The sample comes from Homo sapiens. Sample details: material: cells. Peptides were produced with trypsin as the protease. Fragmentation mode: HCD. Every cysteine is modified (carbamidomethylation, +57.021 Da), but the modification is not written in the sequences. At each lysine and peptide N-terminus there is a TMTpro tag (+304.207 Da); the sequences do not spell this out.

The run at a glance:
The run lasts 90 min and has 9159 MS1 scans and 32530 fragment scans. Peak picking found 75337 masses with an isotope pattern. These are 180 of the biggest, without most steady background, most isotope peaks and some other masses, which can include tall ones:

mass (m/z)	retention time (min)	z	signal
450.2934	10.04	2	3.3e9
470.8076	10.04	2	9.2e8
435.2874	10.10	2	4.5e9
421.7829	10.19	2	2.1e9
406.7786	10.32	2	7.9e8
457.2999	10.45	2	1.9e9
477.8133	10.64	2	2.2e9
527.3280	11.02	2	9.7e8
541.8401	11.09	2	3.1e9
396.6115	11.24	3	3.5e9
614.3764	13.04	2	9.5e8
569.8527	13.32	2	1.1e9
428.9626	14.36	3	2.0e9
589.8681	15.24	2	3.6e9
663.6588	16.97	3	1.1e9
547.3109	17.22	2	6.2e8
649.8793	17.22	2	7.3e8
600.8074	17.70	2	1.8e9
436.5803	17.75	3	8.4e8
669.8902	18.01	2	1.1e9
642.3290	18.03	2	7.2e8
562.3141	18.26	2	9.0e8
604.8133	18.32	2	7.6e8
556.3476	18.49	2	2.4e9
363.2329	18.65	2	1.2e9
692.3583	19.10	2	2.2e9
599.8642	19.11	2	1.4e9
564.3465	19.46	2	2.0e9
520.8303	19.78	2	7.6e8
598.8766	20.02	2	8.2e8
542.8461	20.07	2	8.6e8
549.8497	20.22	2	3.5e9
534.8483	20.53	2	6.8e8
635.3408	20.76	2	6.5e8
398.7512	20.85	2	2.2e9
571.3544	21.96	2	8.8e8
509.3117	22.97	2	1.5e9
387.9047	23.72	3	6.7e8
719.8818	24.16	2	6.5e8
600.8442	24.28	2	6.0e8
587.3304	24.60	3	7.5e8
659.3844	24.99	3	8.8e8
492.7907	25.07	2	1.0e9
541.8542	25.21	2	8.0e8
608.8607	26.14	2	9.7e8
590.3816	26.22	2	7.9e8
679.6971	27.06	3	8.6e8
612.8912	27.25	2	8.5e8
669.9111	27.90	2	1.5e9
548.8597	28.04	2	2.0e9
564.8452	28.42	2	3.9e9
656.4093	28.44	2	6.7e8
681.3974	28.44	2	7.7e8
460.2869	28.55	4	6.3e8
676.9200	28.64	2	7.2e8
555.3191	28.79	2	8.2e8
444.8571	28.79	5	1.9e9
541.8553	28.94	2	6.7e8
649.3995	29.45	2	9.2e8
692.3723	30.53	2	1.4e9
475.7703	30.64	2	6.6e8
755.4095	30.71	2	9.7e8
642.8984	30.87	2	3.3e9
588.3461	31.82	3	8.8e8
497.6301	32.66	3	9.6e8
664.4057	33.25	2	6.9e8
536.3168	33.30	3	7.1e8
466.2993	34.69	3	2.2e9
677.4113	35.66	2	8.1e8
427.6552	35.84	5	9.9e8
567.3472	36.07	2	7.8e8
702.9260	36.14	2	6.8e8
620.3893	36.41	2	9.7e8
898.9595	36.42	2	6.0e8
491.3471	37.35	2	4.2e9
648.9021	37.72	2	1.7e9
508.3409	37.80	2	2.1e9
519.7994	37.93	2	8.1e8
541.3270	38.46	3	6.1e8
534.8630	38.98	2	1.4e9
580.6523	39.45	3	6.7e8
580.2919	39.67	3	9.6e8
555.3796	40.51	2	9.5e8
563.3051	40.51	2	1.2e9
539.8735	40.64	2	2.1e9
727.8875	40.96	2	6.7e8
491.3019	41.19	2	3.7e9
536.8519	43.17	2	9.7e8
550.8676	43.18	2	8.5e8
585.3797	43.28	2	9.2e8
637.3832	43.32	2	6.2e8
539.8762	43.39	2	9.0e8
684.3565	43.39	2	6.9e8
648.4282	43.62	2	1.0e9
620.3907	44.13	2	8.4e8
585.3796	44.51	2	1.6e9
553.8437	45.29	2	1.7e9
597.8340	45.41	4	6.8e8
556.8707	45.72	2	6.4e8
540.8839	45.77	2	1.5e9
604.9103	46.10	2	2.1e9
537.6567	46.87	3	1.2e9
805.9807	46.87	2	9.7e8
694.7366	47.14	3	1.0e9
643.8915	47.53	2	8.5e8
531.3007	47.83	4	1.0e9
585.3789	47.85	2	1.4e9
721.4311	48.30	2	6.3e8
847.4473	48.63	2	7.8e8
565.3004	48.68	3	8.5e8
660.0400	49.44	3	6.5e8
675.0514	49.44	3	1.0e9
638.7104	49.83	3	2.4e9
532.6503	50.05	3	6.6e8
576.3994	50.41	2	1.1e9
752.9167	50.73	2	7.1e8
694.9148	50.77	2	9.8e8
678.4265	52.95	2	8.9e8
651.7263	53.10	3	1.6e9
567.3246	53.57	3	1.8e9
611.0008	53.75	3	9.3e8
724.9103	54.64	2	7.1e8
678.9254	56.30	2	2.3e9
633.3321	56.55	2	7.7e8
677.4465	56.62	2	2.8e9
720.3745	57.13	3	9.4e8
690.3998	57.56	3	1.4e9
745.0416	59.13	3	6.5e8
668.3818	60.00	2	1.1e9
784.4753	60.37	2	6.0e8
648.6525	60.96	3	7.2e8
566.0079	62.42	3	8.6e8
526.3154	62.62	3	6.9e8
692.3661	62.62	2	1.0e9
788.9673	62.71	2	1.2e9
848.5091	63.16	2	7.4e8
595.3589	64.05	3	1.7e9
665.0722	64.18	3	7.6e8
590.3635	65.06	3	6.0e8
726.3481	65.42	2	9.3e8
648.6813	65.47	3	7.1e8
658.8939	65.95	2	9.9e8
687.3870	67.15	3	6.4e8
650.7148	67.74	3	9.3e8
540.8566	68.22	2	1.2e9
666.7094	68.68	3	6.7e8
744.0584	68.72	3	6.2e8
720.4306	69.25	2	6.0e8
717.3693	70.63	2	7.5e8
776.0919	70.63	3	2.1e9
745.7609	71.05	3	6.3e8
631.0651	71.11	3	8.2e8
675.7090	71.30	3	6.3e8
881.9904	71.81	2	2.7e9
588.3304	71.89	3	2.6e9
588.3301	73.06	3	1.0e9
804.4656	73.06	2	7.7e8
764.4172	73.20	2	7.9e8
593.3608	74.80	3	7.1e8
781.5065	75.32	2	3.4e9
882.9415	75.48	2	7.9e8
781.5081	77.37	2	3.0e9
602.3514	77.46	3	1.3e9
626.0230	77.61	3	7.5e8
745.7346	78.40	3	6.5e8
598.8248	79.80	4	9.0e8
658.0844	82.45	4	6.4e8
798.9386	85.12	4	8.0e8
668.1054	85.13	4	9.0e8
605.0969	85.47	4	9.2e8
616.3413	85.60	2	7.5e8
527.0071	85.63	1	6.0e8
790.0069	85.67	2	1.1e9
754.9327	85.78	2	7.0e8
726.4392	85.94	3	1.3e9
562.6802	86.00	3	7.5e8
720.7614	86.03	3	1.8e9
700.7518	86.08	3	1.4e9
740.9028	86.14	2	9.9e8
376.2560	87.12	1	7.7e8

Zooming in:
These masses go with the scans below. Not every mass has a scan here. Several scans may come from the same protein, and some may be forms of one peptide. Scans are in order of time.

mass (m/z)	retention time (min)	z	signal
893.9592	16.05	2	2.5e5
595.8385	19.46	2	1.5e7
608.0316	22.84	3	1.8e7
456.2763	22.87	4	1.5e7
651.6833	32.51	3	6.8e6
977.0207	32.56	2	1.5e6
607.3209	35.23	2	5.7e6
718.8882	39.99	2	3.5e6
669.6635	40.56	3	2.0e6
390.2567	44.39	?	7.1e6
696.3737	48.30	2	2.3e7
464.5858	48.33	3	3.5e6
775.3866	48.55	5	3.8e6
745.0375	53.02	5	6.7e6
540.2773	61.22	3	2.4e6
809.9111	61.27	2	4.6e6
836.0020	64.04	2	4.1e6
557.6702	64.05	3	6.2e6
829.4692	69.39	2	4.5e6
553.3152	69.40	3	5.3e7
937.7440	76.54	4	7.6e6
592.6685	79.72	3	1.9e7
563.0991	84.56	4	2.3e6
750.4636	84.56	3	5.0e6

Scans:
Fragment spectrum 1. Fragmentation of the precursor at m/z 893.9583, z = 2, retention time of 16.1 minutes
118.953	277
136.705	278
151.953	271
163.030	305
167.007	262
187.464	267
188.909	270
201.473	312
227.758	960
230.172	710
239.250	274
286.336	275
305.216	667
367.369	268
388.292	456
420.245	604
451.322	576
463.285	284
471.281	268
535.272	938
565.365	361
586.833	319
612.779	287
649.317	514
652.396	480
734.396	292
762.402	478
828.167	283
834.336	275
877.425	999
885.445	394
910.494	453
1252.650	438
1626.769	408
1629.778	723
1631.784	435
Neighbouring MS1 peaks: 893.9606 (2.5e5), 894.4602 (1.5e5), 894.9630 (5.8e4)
Interpreted peaks: [(305.22, "tag ion"), (420.25, "b1"), (451.32, "y1"), (535.27, "b2"), (565.37, "y2"), (649.32, "b3"), (652.40, "y3"), (762.40, "b4"), (877.43, "b5"), (885.45, "precursor-17(2+)"), (910.49, "y6"), (1252.65, "y9")]
Suggested sequence: DDNLDSGNSNK (very high)

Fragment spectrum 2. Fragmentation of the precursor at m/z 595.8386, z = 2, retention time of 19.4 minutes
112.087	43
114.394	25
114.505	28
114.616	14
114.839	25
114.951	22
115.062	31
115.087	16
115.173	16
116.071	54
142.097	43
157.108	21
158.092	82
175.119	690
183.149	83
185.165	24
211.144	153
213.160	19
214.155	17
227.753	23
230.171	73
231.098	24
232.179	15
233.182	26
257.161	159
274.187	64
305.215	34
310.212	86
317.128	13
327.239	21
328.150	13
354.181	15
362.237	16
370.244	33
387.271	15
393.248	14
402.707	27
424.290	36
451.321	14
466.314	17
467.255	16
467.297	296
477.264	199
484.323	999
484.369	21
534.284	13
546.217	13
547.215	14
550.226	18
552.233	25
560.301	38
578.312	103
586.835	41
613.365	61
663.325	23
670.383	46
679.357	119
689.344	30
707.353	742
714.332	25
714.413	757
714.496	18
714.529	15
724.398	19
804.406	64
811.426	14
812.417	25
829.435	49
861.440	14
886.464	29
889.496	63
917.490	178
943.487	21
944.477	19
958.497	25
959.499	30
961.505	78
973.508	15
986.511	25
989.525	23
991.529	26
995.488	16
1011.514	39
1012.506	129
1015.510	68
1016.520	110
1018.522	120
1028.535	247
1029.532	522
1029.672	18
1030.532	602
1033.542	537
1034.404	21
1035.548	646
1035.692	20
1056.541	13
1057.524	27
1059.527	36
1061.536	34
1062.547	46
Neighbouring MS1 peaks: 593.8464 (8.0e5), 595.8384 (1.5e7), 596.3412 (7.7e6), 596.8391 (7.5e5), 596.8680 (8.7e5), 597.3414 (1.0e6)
Interpreted peaks: [(112.09, "imm. R-17"), (157.11, "y1-18"), (158.09, "y1-17"), (175.12, "y1"), (183.15, "internal PL-28"), (185.17, "internal LV-28"), (211.14, "internal PL"), (213.16, "internal LV"), (231.10, "internal TE"), (257.16, "y2-17"), (274.19, "y2"), (305.22, "tag ion"), (310.21, "internal PLV"), (328.15, "internal TEP"), (362.24, "b1"), (370.24, "y3-17"), (387.27, "y3"), (466.31, "y4-18"), (467.30, "y4-17"), (477.26, "b2"), (484.32, "y4"), (560.30, "b3-18"), (578.31, "b3"), (586.84, "precursor-18(2+)"), (613.37, "y5"), (679.36, "a4"), (689.34, "b4-18"), (707.35, "b4"), (714.41, "y6"), (804.41, "b5"), (811.43, "y7-18"), (812.42, "y7-17"), (829.44, "y7"), (889.50, "a6"), (917.49, "b6")]
Suggested sequence: GDTEPLVR (very high)

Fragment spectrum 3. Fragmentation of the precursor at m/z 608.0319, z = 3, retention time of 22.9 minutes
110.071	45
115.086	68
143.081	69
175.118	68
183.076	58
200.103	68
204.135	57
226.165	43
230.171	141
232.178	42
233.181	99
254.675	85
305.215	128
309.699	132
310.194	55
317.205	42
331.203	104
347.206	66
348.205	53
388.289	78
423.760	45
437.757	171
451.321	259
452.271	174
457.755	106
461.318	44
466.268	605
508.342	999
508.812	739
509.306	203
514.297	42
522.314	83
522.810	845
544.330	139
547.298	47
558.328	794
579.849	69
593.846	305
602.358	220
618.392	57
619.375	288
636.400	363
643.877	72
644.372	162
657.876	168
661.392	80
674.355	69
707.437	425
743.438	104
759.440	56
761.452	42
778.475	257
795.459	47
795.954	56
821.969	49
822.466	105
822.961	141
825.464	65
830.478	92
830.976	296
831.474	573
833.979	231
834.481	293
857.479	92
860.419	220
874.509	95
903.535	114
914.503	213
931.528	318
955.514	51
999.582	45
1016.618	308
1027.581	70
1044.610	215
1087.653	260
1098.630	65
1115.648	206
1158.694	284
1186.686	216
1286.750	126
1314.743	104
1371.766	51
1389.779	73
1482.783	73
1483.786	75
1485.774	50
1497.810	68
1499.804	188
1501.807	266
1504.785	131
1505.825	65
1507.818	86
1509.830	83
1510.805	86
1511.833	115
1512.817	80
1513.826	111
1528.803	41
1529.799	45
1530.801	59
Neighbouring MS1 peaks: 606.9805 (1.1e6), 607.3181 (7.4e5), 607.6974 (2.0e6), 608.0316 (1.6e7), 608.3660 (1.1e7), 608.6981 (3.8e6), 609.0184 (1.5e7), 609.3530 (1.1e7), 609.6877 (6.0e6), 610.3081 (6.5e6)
Interpreted peaks: [(115.09, "internal AA-28"), (143.08, "internal AA"), (200.10, "internal AQ"), (226.17, "y1(2+)"), (254.68, "y2(2+)"), (305.22, "tag ion"), (310.19, "y3-17(2+)"), (331.20, "b3(2+)"), (437.76, "b5(2+)"), (451.32, "y1"), (457.76, "b6-17(2+)"), (461.32, "b1"), (466.27, "b6(2+)"), (508.34, "y2"), (514.30, "b7-17(2+)"), (522.81, "b7(2+)"), (558.33, "b8(2+)"), (593.85, "b9(2+)"), (602.36, "precursor-17(3+)"), (618.39, "y3-18"), (619.38, "y3-17"), (636.40, "y3"), (644.37, "b3-17"), (657.88, "b10(2+)"), (661.39, "b3"), (707.44, "y4"), (743.44, "b4-17"), (761.45, "y5-17"), (778.48, "y5"), (857.48, "b5-17"), (874.51, "b5"), (903.54, "a6"), (914.50, "b6-17"), (931.53, "b6"), (1016.62, "a7"), (1027.58, "b7-17"), (1044.61, "b7"), (1087.65, "a8"), (1098.63, "b8-17"), (1115.65, "b8"), (1158.69, "a9"), (1186.69, "b9"), (1286.75, "a10"), (1314.74, "b10"), (1371.77, "b11")]
Suggested sequence: RAEVNGLAAQGK (very high)

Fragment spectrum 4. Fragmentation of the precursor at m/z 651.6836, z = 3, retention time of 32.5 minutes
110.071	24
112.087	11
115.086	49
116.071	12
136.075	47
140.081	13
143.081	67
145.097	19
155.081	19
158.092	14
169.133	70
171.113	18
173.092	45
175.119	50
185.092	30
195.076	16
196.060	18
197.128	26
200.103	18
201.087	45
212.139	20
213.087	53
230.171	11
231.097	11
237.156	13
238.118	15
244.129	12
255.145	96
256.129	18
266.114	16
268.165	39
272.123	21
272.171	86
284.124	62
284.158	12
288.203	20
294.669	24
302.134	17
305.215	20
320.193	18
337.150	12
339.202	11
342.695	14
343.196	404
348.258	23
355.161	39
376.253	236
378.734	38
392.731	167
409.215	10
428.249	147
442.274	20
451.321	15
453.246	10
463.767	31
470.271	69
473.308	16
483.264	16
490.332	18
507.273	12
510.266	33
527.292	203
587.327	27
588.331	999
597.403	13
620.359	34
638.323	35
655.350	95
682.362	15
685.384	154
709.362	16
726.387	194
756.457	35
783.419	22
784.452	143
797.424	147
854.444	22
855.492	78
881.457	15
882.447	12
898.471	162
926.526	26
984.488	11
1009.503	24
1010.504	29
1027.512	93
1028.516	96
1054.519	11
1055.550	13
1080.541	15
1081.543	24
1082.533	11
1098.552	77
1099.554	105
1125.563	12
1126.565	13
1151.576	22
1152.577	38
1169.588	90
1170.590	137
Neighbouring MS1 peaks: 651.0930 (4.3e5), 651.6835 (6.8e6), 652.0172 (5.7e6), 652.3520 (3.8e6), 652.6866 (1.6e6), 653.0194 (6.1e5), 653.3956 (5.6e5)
Interpreted peaks: [(112.09, "imm. R-17"), (115.09, "internal AA-28"), (143.08, "internal AA"), (145.10, "internal TA-28"), (155.08, "internal GP"), (158.09, "y1-17"), (169.13, "internal PV-28"), (171.11, "internal VA"), (173.09, "internal TA"), (175.12, "y1"), (185.09, "internal PD-28"), (197.13, "internal PV"), (200.10, "internal AQ"), (201.09, "internal AE"), (213.09, "internal PD"), (231.10, "internal ET"), (238.12, "internal GPT-18"), (244.13, "internal TAA"), (255.15, "y2-17"), (256.13, "internal GPT"), (268.17, "internal PVA"), (272.12, "internal AAE"), (272.17, "y2"), (284.12, "internal AET-18"), (302.13, "internal AET"), (305.22, "tag ion"), (339.20, "internal PVAA"), (348.26, "a1"), (376.25, "b1"), (453.25, "y4-17"), (470.27, "y4"), (473.31, "b2"), (510.27, "y5-17"), (527.29, "y5"), (588.33, "b3"), (638.32, "y6-17"), (655.35, "y6"), (685.38, "b4"), (709.36, "y7-17"), (726.39, "y7"), (756.46, "a5"), (784.45, "b5"), (797.42, "y8"), (855.49, "b6"), (898.47, "y9"), (926.53, "b7"), (1009.50, "y10-18"), (1010.50, "y10-18 isotope"), (1027.51, "y10"), (1028.52, "y10 isotope"), (1080.54, "y11-18"), (1098.55, "y11"), (1151.58, "y12-18"), (1169.59, "y12")]
Suggested sequence: APDPVAAETAAQGPTPR (very high)

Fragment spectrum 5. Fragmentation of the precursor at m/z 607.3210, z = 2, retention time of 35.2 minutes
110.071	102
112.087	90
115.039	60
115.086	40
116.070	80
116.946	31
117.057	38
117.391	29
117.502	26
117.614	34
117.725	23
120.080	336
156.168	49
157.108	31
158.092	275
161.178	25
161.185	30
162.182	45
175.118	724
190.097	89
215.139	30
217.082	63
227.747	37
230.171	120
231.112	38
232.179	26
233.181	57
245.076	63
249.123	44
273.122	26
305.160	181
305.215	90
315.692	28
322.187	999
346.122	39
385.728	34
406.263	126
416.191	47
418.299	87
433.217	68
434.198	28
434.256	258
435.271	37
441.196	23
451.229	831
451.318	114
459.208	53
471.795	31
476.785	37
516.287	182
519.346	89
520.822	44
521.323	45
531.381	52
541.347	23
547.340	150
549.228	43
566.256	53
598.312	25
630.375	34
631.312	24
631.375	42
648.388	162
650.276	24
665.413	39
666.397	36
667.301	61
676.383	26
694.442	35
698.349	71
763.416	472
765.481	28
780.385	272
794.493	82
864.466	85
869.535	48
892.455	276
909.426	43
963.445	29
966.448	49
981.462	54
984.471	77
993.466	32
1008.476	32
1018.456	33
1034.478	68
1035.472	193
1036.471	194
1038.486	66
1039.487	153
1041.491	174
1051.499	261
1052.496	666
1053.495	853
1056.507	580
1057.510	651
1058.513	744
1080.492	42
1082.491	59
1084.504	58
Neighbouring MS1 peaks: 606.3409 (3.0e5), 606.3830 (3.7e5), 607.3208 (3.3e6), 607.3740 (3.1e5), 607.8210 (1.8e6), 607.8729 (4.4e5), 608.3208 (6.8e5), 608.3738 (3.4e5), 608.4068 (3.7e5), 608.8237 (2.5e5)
Interpreted peaks: [(112.09, "imm. R-17"), (120.08, "imm. F"), (157.11, "y1-18"), (158.09, "y1-17"), (175.12, "y1"), (215.14, "internal LT"), (217.08, "internal TD"), (245.08, "internal DE"), (305.16, "y2-17"), (305.22, "tag ion"), (322.19, "y2"), (346.12, "internal TDE"), (406.26, "a1"), (433.22, "y3-18"), (434.20, "y3-17"), (434.26, "b1"), (451.23, "y3"), (459.21, "internal LTDE"), (519.35, "a2"), (547.34, "b2"), (549.23, "y4-17"), (566.26, "y4"), (598.31, "precursor-18(2+)"), (630.38, "b3-18"), (648.39, "b3"), (650.28, "y5-17"), (667.30, "y5"), (763.42, "b4"), (780.39, "y6"), (864.47, "a5"), (892.46, "b5")]
Suggested sequence: ELTDEFR (very high)

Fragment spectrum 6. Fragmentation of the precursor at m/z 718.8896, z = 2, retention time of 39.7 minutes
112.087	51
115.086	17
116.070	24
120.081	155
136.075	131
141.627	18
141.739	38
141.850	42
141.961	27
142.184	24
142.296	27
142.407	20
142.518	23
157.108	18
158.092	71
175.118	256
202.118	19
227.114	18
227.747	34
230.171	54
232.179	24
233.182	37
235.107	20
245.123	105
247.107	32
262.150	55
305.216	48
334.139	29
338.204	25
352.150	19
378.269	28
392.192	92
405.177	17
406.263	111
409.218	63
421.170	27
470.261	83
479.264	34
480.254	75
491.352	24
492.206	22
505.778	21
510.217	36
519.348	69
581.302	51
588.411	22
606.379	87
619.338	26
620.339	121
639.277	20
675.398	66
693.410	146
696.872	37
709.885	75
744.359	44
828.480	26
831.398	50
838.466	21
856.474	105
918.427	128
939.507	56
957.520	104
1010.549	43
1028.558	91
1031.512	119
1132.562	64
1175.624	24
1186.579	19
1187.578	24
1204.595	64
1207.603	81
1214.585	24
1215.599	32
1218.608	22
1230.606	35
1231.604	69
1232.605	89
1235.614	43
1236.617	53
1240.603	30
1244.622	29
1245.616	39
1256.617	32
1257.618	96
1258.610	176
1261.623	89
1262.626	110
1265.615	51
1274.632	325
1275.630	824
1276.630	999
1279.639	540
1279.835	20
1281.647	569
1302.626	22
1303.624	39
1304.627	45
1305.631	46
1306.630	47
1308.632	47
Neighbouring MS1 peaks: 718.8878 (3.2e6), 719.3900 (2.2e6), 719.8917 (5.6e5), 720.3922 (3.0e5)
Interpreted peaks: [(112.09, "imm. R-17"), (120.08, "imm. F"), (136.08, "imm. Y"), (157.11, "y1-18"), (158.09, "y1-17"), (175.12, "y1"), (245.12, "y2-17"), (262.15, "y2"), (305.22, "tag ion"), (334.14, "internal SYT-18"), (352.15, "internal SYT"), (378.27, "a1"), (392.19, "y3-17"), (406.26, "b1"), (409.22, "y3"), (480.25, "y4"), (491.35, "a2"), (519.35, "b2"), (581.30, "y5"), (606.38, "b3"), (675.40, "b4-18"), (693.41, "b4"), (709.89, "precursor-18(2+)"), (744.36, "y6"), (828.48, "a5"), (831.40, "y7"), (838.47, "b5-18"), (856.47, "b5"), (918.43, "y8"), (939.51, "b6-18"), (957.52, "b6"), (1010.55, "b7-18"), (1028.56, "b7"), (1031.51, "y9"), (1175.62, "b8")]
Suggested sequence: TISSYTAFSR (very high)

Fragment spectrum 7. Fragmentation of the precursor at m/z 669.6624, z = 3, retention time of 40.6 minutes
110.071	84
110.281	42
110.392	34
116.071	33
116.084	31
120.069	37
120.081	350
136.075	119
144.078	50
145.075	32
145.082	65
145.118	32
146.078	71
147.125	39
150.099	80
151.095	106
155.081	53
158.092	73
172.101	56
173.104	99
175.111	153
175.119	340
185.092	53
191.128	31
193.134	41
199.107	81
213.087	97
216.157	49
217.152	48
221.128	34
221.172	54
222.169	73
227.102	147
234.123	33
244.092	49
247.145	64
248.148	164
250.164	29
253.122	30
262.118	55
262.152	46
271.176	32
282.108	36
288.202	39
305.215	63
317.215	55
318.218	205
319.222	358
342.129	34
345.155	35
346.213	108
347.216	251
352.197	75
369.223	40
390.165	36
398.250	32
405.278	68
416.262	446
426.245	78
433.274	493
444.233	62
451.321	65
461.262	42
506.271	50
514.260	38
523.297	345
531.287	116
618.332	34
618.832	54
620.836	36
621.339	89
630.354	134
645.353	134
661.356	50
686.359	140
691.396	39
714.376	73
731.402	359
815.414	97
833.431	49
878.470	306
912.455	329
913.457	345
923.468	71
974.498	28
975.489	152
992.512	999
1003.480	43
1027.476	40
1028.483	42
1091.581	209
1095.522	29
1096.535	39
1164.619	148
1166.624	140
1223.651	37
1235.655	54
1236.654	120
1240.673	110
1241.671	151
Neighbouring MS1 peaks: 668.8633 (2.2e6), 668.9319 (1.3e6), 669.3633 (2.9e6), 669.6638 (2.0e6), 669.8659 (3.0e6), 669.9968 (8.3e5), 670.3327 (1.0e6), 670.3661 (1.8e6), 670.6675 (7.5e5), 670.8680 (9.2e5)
Interpreted peaks: [(120.08, "imm. F"), (136.08, "imm. Y"), (158.09, "y1-17"), (175.12, "y1"), (262.15, "y5(2+)"), (305.22, "tag ion"), (342.13, "internal DPE"), (352.20, "y3-17"), (369.22, "y3"), (390.17, "internal PEY"), (405.28, "a1"), (426.25, "y4"), (433.27, "b1"), (506.27, "y5-17"), (523.30, "y5"), (645.35, "b3"), (686.36, "y6"), (714.38, "b4-18"), (815.41, "y7"), (833.43, "b5"), (912.46, "y8"), (913.46, "y8 isotope"), (1027.48, "y9"), (1028.48, "y9 isotope"), (1095.52, "b7"), (1096.54, "b7 isotope")]
Suggested sequence: QPDSTFDPEYPGPPR (very high)

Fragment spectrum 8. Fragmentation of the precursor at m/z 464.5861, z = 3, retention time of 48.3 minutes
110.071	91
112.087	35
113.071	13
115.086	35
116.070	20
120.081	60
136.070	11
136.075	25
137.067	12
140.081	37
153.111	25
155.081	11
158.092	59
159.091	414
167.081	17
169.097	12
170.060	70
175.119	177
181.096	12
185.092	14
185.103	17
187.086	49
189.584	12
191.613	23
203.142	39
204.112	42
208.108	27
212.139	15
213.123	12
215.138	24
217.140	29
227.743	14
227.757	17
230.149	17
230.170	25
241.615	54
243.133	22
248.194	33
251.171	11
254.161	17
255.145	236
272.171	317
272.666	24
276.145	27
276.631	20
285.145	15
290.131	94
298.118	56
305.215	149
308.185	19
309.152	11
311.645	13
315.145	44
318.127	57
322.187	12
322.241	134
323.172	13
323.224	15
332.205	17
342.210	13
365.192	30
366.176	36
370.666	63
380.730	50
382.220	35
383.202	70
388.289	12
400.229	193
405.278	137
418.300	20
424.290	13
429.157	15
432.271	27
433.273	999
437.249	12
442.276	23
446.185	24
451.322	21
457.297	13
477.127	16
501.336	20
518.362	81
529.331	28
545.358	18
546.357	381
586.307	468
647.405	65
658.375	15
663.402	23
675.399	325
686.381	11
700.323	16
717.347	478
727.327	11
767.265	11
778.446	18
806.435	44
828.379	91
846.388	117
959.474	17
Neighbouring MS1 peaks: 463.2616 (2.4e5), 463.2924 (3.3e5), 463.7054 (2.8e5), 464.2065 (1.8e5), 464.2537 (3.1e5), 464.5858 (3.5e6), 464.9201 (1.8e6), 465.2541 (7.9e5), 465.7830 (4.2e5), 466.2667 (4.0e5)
Interpreted peaks: [(112.09, "imm. R-17"), (158.09, "y1-17"), (159.09, "imm. W"), (175.12, "y1"), (215.14, "internal LE-28"), (243.13, "internal LE"), (254.16, "y2-18"), (255.15, "y2-17"), (272.17, "y2"), (285.15, "y4-17(2+)"), (290.13, "internal MW-28"), (305.22, "tag ion"), (315.15, "internal WQ"), (318.13, "internal MW"), (382.22, "y3-18"), (383.20, "y3-17"), (400.23, "y3"), (405.28, "a1"), (433.27, "b1"), (446.19, "internal MWQ"), (518.36, "a2"), (529.33, "b2-17"), (546.36, "b2"), (586.31, "y4"), (647.41, "a3"), (658.38, "b3-17"), (675.40, "b3"), (700.32, "y5-17"), (717.35, "y5"), (778.45, "a4"), (806.44, "b4"), (828.38, "y6-18"), (846.39, "y6"), (959.47, "y7")]
Suggested sequence: QLEMWQPR (very high)

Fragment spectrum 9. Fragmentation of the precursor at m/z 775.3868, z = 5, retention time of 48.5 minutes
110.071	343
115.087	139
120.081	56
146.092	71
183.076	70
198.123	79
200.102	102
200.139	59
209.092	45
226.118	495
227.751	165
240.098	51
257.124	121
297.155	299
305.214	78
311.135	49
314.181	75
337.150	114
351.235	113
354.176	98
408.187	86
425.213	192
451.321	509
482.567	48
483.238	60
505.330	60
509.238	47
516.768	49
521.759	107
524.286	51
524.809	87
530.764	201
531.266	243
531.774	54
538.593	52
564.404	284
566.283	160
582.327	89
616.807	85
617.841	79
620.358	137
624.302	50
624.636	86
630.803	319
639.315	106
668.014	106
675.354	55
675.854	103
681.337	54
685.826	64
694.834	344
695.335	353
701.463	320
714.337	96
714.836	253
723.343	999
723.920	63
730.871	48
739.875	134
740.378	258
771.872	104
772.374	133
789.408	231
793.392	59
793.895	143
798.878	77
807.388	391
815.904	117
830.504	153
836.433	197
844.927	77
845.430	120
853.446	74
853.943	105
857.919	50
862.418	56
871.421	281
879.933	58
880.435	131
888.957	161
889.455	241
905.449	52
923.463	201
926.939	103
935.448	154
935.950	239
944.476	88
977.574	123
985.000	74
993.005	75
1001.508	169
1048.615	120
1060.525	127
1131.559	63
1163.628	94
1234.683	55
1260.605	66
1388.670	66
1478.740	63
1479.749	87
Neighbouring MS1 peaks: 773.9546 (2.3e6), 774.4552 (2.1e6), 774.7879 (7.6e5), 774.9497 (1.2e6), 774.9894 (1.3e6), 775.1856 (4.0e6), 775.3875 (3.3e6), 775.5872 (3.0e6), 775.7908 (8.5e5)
Interpreted peaks: [(110.07, "imm. H"), (120.08, "imm. F"), (198.12, "internal QP-28"), (200.10, "internal AQ"), (226.12, "internal QP"), (257.12, "internal QQ"), (297.16, "internal PAQ"), (305.21, "tag ion"), (351.24, "y3(2+)"), (354.18, "internal QQP"), (425.21, "internal PAQQ"), (451.32, "y1"), (505.33, "b2"), (521.76, "b7-18(2+)"), (524.29, "internal PQAQV"), (524.81, "y6(2+)"), (530.76, "b7(2+)"), (531.27, "b7(2+) isotope"), (564.40, "y2"), (566.28, "b8(2+)"), (582.33, "y7(2+)"), (617.84, "y8(2+)"), (620.36, "b3"), (630.80, "b9(2+)"), (668.01, "y15(3+)"), (675.35, "y9(2+)"), (675.85, "y9(2+) isotope"), (685.83, "b10-18(2+)"), (694.83, "b10(2+)"), (695.34, "b10(2+) isotope"), (701.46, "y3"), (714.34, "b11-18(2+)"), (714.84, "b11-17(2+)"), (723.34, "b11(2+)"), (730.87, "y10-18(2+)"), (739.88, "y10(2+)"), (740.38, "y10(2+) isotope"), (771.87, "b12(2+)"), (772.37, "b12(2+) isotope"), (789.41, "y11(2+)"), (798.88, "b13-17(2+)"), (807.39, "b13(2+)"), (830.50, "y4"), (836.43, "b5"), (844.93, "y12-17(2+)"), (845.43, "y12-17(2+) isotope"), (853.45, "y12(2+)"), (853.94, "y12(2+) isotope"), (862.42, "b14-18(2+)"), (871.42, "b14(2+)"), (880.44, "y13-17(2+)"), (888.96, "y13(2+)"), (889.46, "y13(2+) isotope"), (905.45, "b6-18"), (923.46, "b6"), (926.94, "b15-17(2+)"), (935.45, "b15(2+)"), (935.95, "b15(2+) isotope"), (944.48, "y14-17(2+)"), (977.57, "y5"), (993.01, "y15-17(2+)"), (1001.51, "y15(2+)"), (1048.62, "y6"), (1060.53, "b7"), (1131.56, "b8"), (1163.63, "y7"), (1234.68, "y8"), (1260.61, "b9"), (1388.67, "b10"), (1478.74, "y10"), (1479.75, "y10 isotope")]
Suggested sequence: TVDTDSHAEQGPAQQPQAQVEDADAFEHIK as its M+2 isotope (very high)

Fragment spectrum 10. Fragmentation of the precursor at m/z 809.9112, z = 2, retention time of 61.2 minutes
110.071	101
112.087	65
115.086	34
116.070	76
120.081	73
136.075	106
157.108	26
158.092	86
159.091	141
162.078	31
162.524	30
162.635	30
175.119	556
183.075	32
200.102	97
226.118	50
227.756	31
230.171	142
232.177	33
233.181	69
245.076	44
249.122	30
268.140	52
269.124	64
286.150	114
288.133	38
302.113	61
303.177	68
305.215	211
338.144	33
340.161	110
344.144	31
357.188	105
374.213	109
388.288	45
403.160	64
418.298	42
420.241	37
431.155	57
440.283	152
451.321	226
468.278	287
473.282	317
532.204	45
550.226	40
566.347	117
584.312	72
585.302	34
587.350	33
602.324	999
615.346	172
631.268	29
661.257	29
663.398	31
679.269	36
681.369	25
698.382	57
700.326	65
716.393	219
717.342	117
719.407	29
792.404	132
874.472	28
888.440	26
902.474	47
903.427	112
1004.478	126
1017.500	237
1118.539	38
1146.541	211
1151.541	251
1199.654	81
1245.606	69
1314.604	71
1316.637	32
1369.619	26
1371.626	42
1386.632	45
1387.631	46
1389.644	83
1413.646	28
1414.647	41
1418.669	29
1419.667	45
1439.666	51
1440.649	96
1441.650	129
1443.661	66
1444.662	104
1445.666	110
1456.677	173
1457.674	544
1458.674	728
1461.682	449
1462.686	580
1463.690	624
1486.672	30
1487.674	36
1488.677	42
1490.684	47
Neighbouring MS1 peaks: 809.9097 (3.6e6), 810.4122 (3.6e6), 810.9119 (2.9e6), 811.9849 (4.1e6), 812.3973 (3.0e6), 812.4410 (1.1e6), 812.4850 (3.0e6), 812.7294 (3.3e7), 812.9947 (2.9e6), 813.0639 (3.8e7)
Interpreted peaks: [(112.09, "imm. R-17"), (120.08, "imm. F"), (136.08, "imm. Y"), (157.11, "y1-18"), (158.09, "y1-17"), (159.09, "imm. W"), (175.12, "y1"), (200.10, "internal AQ"), (245.08, "internal DE"), (249.12, "internal FT"), (286.15, "y2-17"), (288.13, "internal TW"), (302.11, "internal WD"), (303.18, "y2"), (305.22, "tag ion"), (344.14, "internal DEV"), (357.19, "y3-17"), (374.21, "y3"), (403.16, "internal TWD"), (431.16, "internal WDE"), (440.28, "a1"), (468.28, "b1"), (473.28, "y4"), (532.20, "internal TWDE"), (550.23, "internal FTWD"), (584.31, "y5-18"), (585.30, "y5-17"), (587.35, "a2"), (602.32, "y5"), (615.35, "b2"), (698.38, "b3-18"), (700.33, "y6-17"), (716.39, "b3"), (874.47, "a4"), (902.47, "b4"), (903.43, "y7"), (1004.48, "y8"), (1017.50, "b5"), (1118.54, "a6"), (1146.54, "b6"), (1151.54, "y9"), (1245.61, "b7"), (1316.64, "b8")]
Suggested sequence: YFTWDEVAQR (very high)

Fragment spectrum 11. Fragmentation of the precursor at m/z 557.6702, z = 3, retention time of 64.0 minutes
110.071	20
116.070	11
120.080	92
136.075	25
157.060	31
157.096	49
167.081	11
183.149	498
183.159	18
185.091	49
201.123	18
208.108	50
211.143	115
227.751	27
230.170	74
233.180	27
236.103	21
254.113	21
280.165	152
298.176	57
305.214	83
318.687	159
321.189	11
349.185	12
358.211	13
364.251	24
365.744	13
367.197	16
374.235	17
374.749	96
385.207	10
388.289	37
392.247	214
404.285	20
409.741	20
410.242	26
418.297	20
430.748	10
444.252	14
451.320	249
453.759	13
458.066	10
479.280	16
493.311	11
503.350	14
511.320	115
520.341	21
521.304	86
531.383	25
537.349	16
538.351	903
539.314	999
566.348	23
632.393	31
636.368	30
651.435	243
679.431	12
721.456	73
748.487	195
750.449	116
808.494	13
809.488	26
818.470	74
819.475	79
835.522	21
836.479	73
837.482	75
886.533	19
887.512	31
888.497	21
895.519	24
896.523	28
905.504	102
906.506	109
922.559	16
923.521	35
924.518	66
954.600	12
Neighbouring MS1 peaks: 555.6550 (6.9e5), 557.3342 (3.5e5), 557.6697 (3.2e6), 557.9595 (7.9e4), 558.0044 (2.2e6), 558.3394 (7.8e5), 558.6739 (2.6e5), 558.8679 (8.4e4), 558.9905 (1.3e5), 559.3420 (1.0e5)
Interpreted peaks: [(120.08, "imm. F"), (157.10, "internal SP-28"), (167.08, "internal SP-18"), (183.15, "internal PL-28"), (185.09, "internal SP"), (201.12, "internal LS"), (211.14, "internal PL"), (280.17, "internal PLS-18"), (298.18, "internal PLS"), (305.21, "tag ion"), (358.21, "internal FPL"), (364.25, "a1"), (365.74, "y4-18(2+)"), (374.75, "y4(2+)"), (385.21, "internal PLSS"), (392.25, "b1"), (451.32, "y1"), (511.32, "a2"), (520.34, "y2-18"), (521.30, "b2-18"), (538.35, "y2"), (539.31, "b2"), (636.37, "b3"), (651.44, "y3"), (748.49, "y4"), (808.49, "a5"), (818.47, "b5-18"), (835.52, "y5"), (836.48, "b5"), (837.48, "b5 isotope"), (895.52, "a6"), (905.50, "b6-18"), (906.51, "b6-18 isotope"), (922.56, "y6"), (923.52, "b6")]
Suggested sequence: SFPLSSPISK (very high)

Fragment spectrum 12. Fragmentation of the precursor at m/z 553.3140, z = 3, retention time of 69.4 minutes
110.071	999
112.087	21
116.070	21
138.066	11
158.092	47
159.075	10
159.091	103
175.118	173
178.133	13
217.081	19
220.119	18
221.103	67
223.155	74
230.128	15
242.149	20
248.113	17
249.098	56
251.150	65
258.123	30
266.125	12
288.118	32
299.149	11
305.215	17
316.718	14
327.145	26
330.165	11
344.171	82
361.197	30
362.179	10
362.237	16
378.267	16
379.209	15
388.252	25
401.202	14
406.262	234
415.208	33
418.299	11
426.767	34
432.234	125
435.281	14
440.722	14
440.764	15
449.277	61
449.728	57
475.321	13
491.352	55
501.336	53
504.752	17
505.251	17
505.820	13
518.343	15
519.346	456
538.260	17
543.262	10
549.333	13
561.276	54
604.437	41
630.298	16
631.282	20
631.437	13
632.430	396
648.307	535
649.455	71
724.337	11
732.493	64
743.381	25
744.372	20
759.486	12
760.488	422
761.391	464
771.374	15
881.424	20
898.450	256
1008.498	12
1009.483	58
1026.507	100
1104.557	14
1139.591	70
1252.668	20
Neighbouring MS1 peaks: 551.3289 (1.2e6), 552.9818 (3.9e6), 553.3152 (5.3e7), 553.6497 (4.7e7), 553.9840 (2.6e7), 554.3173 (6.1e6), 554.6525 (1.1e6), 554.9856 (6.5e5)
Interpreted peaks: [(110.07, "imm. H"), (112.09, "imm. R-17"), (158.09, "y1-17"), (159.09, "imm. W"), (175.12, "y1"), (217.08, "internal SE"), (223.16, "internal HL-28"), (230.13, "internal AW-28"), (242.15, "internal LQ"), (251.15, "internal HL"), (258.12, "internal AW"), (266.13, "internal QH"), (288.12, "internal SEA"), (305.22, "tag ion"), (330.17, "internal LSE"), (344.17, "y2-17"), (361.20, "y2"), (378.27, "a1"), (379.21, "internal LQH"), (401.20, "internal LSEA"), (406.26, "b1"), (415.21, "y3-17"), (432.23, "y3"), (440.72, "y7-18(2+)"), (440.76, "b5-17(2+)"), (449.28, "b5(2+)"), (449.73, "y7(2+)"), (491.35, "a2"), (501.34, "b2-18"), (504.75, "y8-18(2+)"), (505.25, "y8-18(2+) isotope"), (505.82, "b6(2+)"), (519.35, "b2"), (543.26, "y4-18"), (549.33, "b7(2+)"), (561.28, "y4"), (604.44, "a3"), (630.30, "y5-18"), (631.28, "y5-17"), (632.43, "b3"), (648.31, "y5"), (732.49, "a4"), (743.38, "y6-18"), (744.37, "y6-17"), (760.49, "b4"), (761.39, "y6"), (881.42, "y7-17"), (898.45, "y7"), (1008.50, "y8-18"), (1009.48, "y8-17"), (1026.51, "y8"), (1139.59, "y9"), (1252.67, "y10")]
Suggested sequence: TILQHLSEAWR (very high)

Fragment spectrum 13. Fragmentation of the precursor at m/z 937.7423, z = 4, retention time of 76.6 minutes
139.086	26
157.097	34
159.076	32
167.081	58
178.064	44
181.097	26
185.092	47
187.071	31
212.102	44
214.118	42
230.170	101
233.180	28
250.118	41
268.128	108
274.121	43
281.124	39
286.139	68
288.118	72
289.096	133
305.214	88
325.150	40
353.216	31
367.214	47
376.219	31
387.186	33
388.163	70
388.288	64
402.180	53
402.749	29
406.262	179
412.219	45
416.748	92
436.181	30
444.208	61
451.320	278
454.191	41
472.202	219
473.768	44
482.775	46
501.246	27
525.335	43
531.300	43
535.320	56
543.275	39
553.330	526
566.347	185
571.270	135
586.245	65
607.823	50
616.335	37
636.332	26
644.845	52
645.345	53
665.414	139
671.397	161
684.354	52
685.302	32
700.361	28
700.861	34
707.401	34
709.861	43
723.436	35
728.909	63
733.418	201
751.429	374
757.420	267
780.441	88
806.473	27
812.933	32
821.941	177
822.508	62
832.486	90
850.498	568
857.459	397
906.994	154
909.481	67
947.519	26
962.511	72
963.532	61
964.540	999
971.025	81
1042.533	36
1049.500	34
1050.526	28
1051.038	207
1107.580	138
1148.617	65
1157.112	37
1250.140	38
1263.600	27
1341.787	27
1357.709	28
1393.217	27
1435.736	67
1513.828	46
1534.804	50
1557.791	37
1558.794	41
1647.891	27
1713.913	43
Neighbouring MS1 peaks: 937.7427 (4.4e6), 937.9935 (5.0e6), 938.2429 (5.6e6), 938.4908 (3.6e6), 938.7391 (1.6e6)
Interpreted peaks: [(157.10, "internal PS-28"), (159.08, "internal TG"), (167.08, "internal PS-18"), (185.09, "internal PS"), (187.07, "internal GE"), (212.10, "internal NP"), (214.12, "internal VN"), (268.13, "internal PST-18"), (274.12, "internal IC"), (286.14, "internal PST"), (288.12, "internal TGE"), (289.10, "internal CQ"), (305.21, "tag ion"), (387.19, "internal TGEV"), (388.16, "internal CQV"), (402.18, "internal ICQ"), (406.26, "b1"), (412.22, "internal PTVN"), (451.32, "y1"), (472.20, "internal PSTGE"), (501.25, "internal VICQ"), (525.34, "a2"), (535.32, "b2-18"), (553.33, "b2"), (566.35, "y2"), (571.27, "internal PSTGEV"), (665.41, "y3"), (671.40, "y6(2+)"), (723.44, "a4"), (728.91, "y7(2+)"), (733.42, "b4-18"), (751.43, "b4"), (757.42, "y8(2+)"), (780.44, "y4"), (812.93, "y9-18(2+)"), (821.94, "y9(2+)"), (822.51, "a5"), (832.49, "b5-18"), (850.50, "b5"), (857.46, "y10(2+)"), (906.99, "y11(2+)"), (909.48, "y5"), (947.52, "b6-17"), (962.51, "y12-17(2+)"), (964.54, "b6"), (971.03, "y12(2+)"), (1042.53, "y13-17(2+)"), (1051.04, "y13(2+)"), (1107.58, "y14(2+)"), (1148.62, "b8"), (1157.11, "y15(2+)"), (1250.14, "y17(2+)"), (1341.79, "y6"), (1435.74, "b11"), (1513.83, "y8"), (1534.80, "b12"), (1647.89, "b13"), (1713.91, "y10")]
Suggested sequence: TFPTVNPSTGEVICQVAEGDKEDVDK (very high)

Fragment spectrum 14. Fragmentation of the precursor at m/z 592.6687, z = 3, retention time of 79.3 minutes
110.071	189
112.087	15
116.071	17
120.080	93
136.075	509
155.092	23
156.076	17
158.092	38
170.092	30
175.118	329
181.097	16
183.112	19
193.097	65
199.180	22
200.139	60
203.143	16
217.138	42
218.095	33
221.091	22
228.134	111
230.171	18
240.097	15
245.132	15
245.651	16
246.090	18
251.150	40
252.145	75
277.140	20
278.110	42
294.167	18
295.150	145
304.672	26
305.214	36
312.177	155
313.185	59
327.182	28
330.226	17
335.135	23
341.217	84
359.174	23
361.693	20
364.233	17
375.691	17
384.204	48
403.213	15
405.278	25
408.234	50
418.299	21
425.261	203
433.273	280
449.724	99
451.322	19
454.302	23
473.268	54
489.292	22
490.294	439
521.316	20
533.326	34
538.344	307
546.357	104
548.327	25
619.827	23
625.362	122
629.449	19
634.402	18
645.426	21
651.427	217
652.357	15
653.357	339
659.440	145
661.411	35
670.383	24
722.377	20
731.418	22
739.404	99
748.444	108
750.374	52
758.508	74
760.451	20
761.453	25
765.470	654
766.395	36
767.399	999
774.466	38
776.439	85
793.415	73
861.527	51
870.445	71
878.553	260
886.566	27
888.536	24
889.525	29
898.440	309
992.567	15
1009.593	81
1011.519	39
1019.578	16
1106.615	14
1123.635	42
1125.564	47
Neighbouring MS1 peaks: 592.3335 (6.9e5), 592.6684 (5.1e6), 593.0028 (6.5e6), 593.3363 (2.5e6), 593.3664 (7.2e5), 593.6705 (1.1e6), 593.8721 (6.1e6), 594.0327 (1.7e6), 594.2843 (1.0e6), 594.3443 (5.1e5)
Interpreted peaks: [(110.07, "imm. H"), (112.09, "imm. R-17"), (136.08, "imm. Y"), (158.09, "y1-17"), (175.12, "y1"), (193.10, "internal GY-28"), (200.14, "internal LN-28"), (217.14, "internal ML-28"), (218.10, "internal NM-28"), (221.09, "internal GY"), (228.13, "internal LN"), (245.13, "internal ML"), (246.09, "internal NM"), (251.15, "internal IH"), (278.11, "internal YN"), (294.17, "y2-18"), (295.15, "y2-17"), (305.21, "tag ion"), (312.18, "y2"), (335.14, "internal GYN"), (341.22, "internal LNL"), (359.17, "internal NML"), (364.23, "internal LIH"), (405.28, "a1"), (408.23, "y3-17"), (425.26, "y3"), (433.27, "b1"), (454.30, "internal LNLL"), (473.27, "b2-17"), (490.29, "b2"), (521.32, "y4-17"), (538.34, "y4"), (625.36, "a3"), (634.40, "y5-17"), (651.43, "y5"), (653.36, "b3"), (739.40, "a4"), (748.44, "y6-17"), (750.37, "b4-17"), (765.47, "y6"), (767.40, "b4"), (861.53, "y7-17"), (870.45, "a5"), (878.55, "y7"), (898.44, "b5"), (992.57, "y8-17"), (1009.59, "y8"), (1011.52, "b6"), (1106.62, "y9-17"), (1123.64, "y9"), (1125.56, "b7")]
Suggested sequence: QGYNMLNLLIHR (very high)

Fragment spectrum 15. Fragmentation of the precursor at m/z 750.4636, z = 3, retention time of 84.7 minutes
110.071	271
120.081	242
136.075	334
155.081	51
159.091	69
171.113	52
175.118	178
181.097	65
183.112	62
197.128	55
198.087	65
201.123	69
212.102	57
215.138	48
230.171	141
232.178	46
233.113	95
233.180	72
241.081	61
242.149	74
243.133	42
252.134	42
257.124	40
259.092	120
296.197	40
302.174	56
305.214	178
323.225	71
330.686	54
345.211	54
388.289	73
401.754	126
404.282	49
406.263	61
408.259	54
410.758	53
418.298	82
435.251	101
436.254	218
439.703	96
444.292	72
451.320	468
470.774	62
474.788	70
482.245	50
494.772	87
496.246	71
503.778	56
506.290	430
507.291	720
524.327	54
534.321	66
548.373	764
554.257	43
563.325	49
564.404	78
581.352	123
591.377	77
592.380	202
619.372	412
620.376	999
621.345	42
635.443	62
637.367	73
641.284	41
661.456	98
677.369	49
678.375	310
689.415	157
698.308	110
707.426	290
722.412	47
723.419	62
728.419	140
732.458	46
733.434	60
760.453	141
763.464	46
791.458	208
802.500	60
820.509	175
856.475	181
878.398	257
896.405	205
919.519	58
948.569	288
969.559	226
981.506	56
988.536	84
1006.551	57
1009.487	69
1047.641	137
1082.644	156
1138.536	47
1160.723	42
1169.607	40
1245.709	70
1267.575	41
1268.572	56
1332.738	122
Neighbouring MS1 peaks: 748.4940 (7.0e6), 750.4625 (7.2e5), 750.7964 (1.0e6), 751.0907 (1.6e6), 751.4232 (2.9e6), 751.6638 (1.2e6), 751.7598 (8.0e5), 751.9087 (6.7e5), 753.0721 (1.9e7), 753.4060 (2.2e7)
Interpreted peaks: [(305.21, "tag ion"), (406.26, "b1"), (451.32, "y1"), (548.37, "y2"), (661.46, "y3"), (689.42, "b4-18"), (707.43, "b4"), (763.46, "y11-17(2+)"), (802.50, "b5-18"), (820.51, "b5"), (948.57, "b6"), (1047.64, "b7"), (1160.72, "b8")]
Suggested sequence: TTLSIQVLTAQQLPK (very high)

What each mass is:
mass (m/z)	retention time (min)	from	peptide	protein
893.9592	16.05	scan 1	DDNLDSGNSNK	MDN1
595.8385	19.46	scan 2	GDTEPLVR	MDN1
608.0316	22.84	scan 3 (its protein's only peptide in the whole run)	RAEVNGLAAQGK	ALDOC (rests on one peptide)
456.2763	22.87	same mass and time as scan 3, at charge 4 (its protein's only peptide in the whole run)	RAEVNGLAAQGK	ALDOC (rests on one peptide)
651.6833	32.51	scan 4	APDPVAAETAAQGPTPR	FADS1
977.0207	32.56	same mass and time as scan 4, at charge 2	APDPVAAETAAQGPTPR	FADS1
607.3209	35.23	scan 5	ELTDEFR	FADS1
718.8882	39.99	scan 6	TISSYTAFSR	PRPF8
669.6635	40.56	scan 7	QPDSTFDPEYPGPPR	PLCD3
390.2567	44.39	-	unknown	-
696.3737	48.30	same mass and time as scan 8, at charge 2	QLEMWQPR	MDN1
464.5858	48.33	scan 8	QLEMWQPR	MDN1
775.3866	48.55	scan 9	TVDTDSHAEQGPAQQPQAQVEDADAFEHIK as its M+2 isotope	MDN1
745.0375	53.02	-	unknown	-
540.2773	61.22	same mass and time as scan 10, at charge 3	YFTWDEVAQR	FADS1
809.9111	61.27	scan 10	YFTWDEVAQR	FADS1
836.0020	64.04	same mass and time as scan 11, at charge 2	SFPLSSPISK	MDN1
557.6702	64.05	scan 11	SFPLSSPISK	MDN1
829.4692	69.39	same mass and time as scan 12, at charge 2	TILQHLSEAWR	PRPF8
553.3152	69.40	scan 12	TILQHLSEAWR	PRPF8
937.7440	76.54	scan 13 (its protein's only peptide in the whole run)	TFPTVNPSTGEVICQVAEGDKEDVDK	ALDH2 (rests on one peptide)
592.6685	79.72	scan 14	QGYNMLNLLIHR	PRPF8
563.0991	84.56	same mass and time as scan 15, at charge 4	TTLSIQVLTAQQLPK	PLCD3
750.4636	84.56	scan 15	TTLSIQVLTAQQLPK	PLCD3

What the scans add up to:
- Scans 1, 2, 8, 9 and 11: 5 peptides of Midasin (MDN1, Q9NU22). These scans cover residues 866-873, 3763-3772, 4813-4823, 5123-5152 and 5291-5298 of its 5596 residues.
- Scans 4, 5 and 10: 3 peptides of Acyl-CoA (8-3)-desaturase (FADS1, O60427). These scans cover residues 2-28 and 107-113 of its 444 residues.
- Scans 6, 12 and 14: 3 peptides of Pre-mRNA-processing-splicing factor 8 (PRPF8, Q6P2Q9). These scans cover residues 499-510, 708-718 and 1926-1935 of its 2335 residues.
- Scans 7 and 15: 2 peptides of 1-phosphatidylinositol 4,5-bisphosphate phosphodiesterase delta-3 (PLCD3, Q8N3E9). These scans cover residues 645-674 of its 789 residues.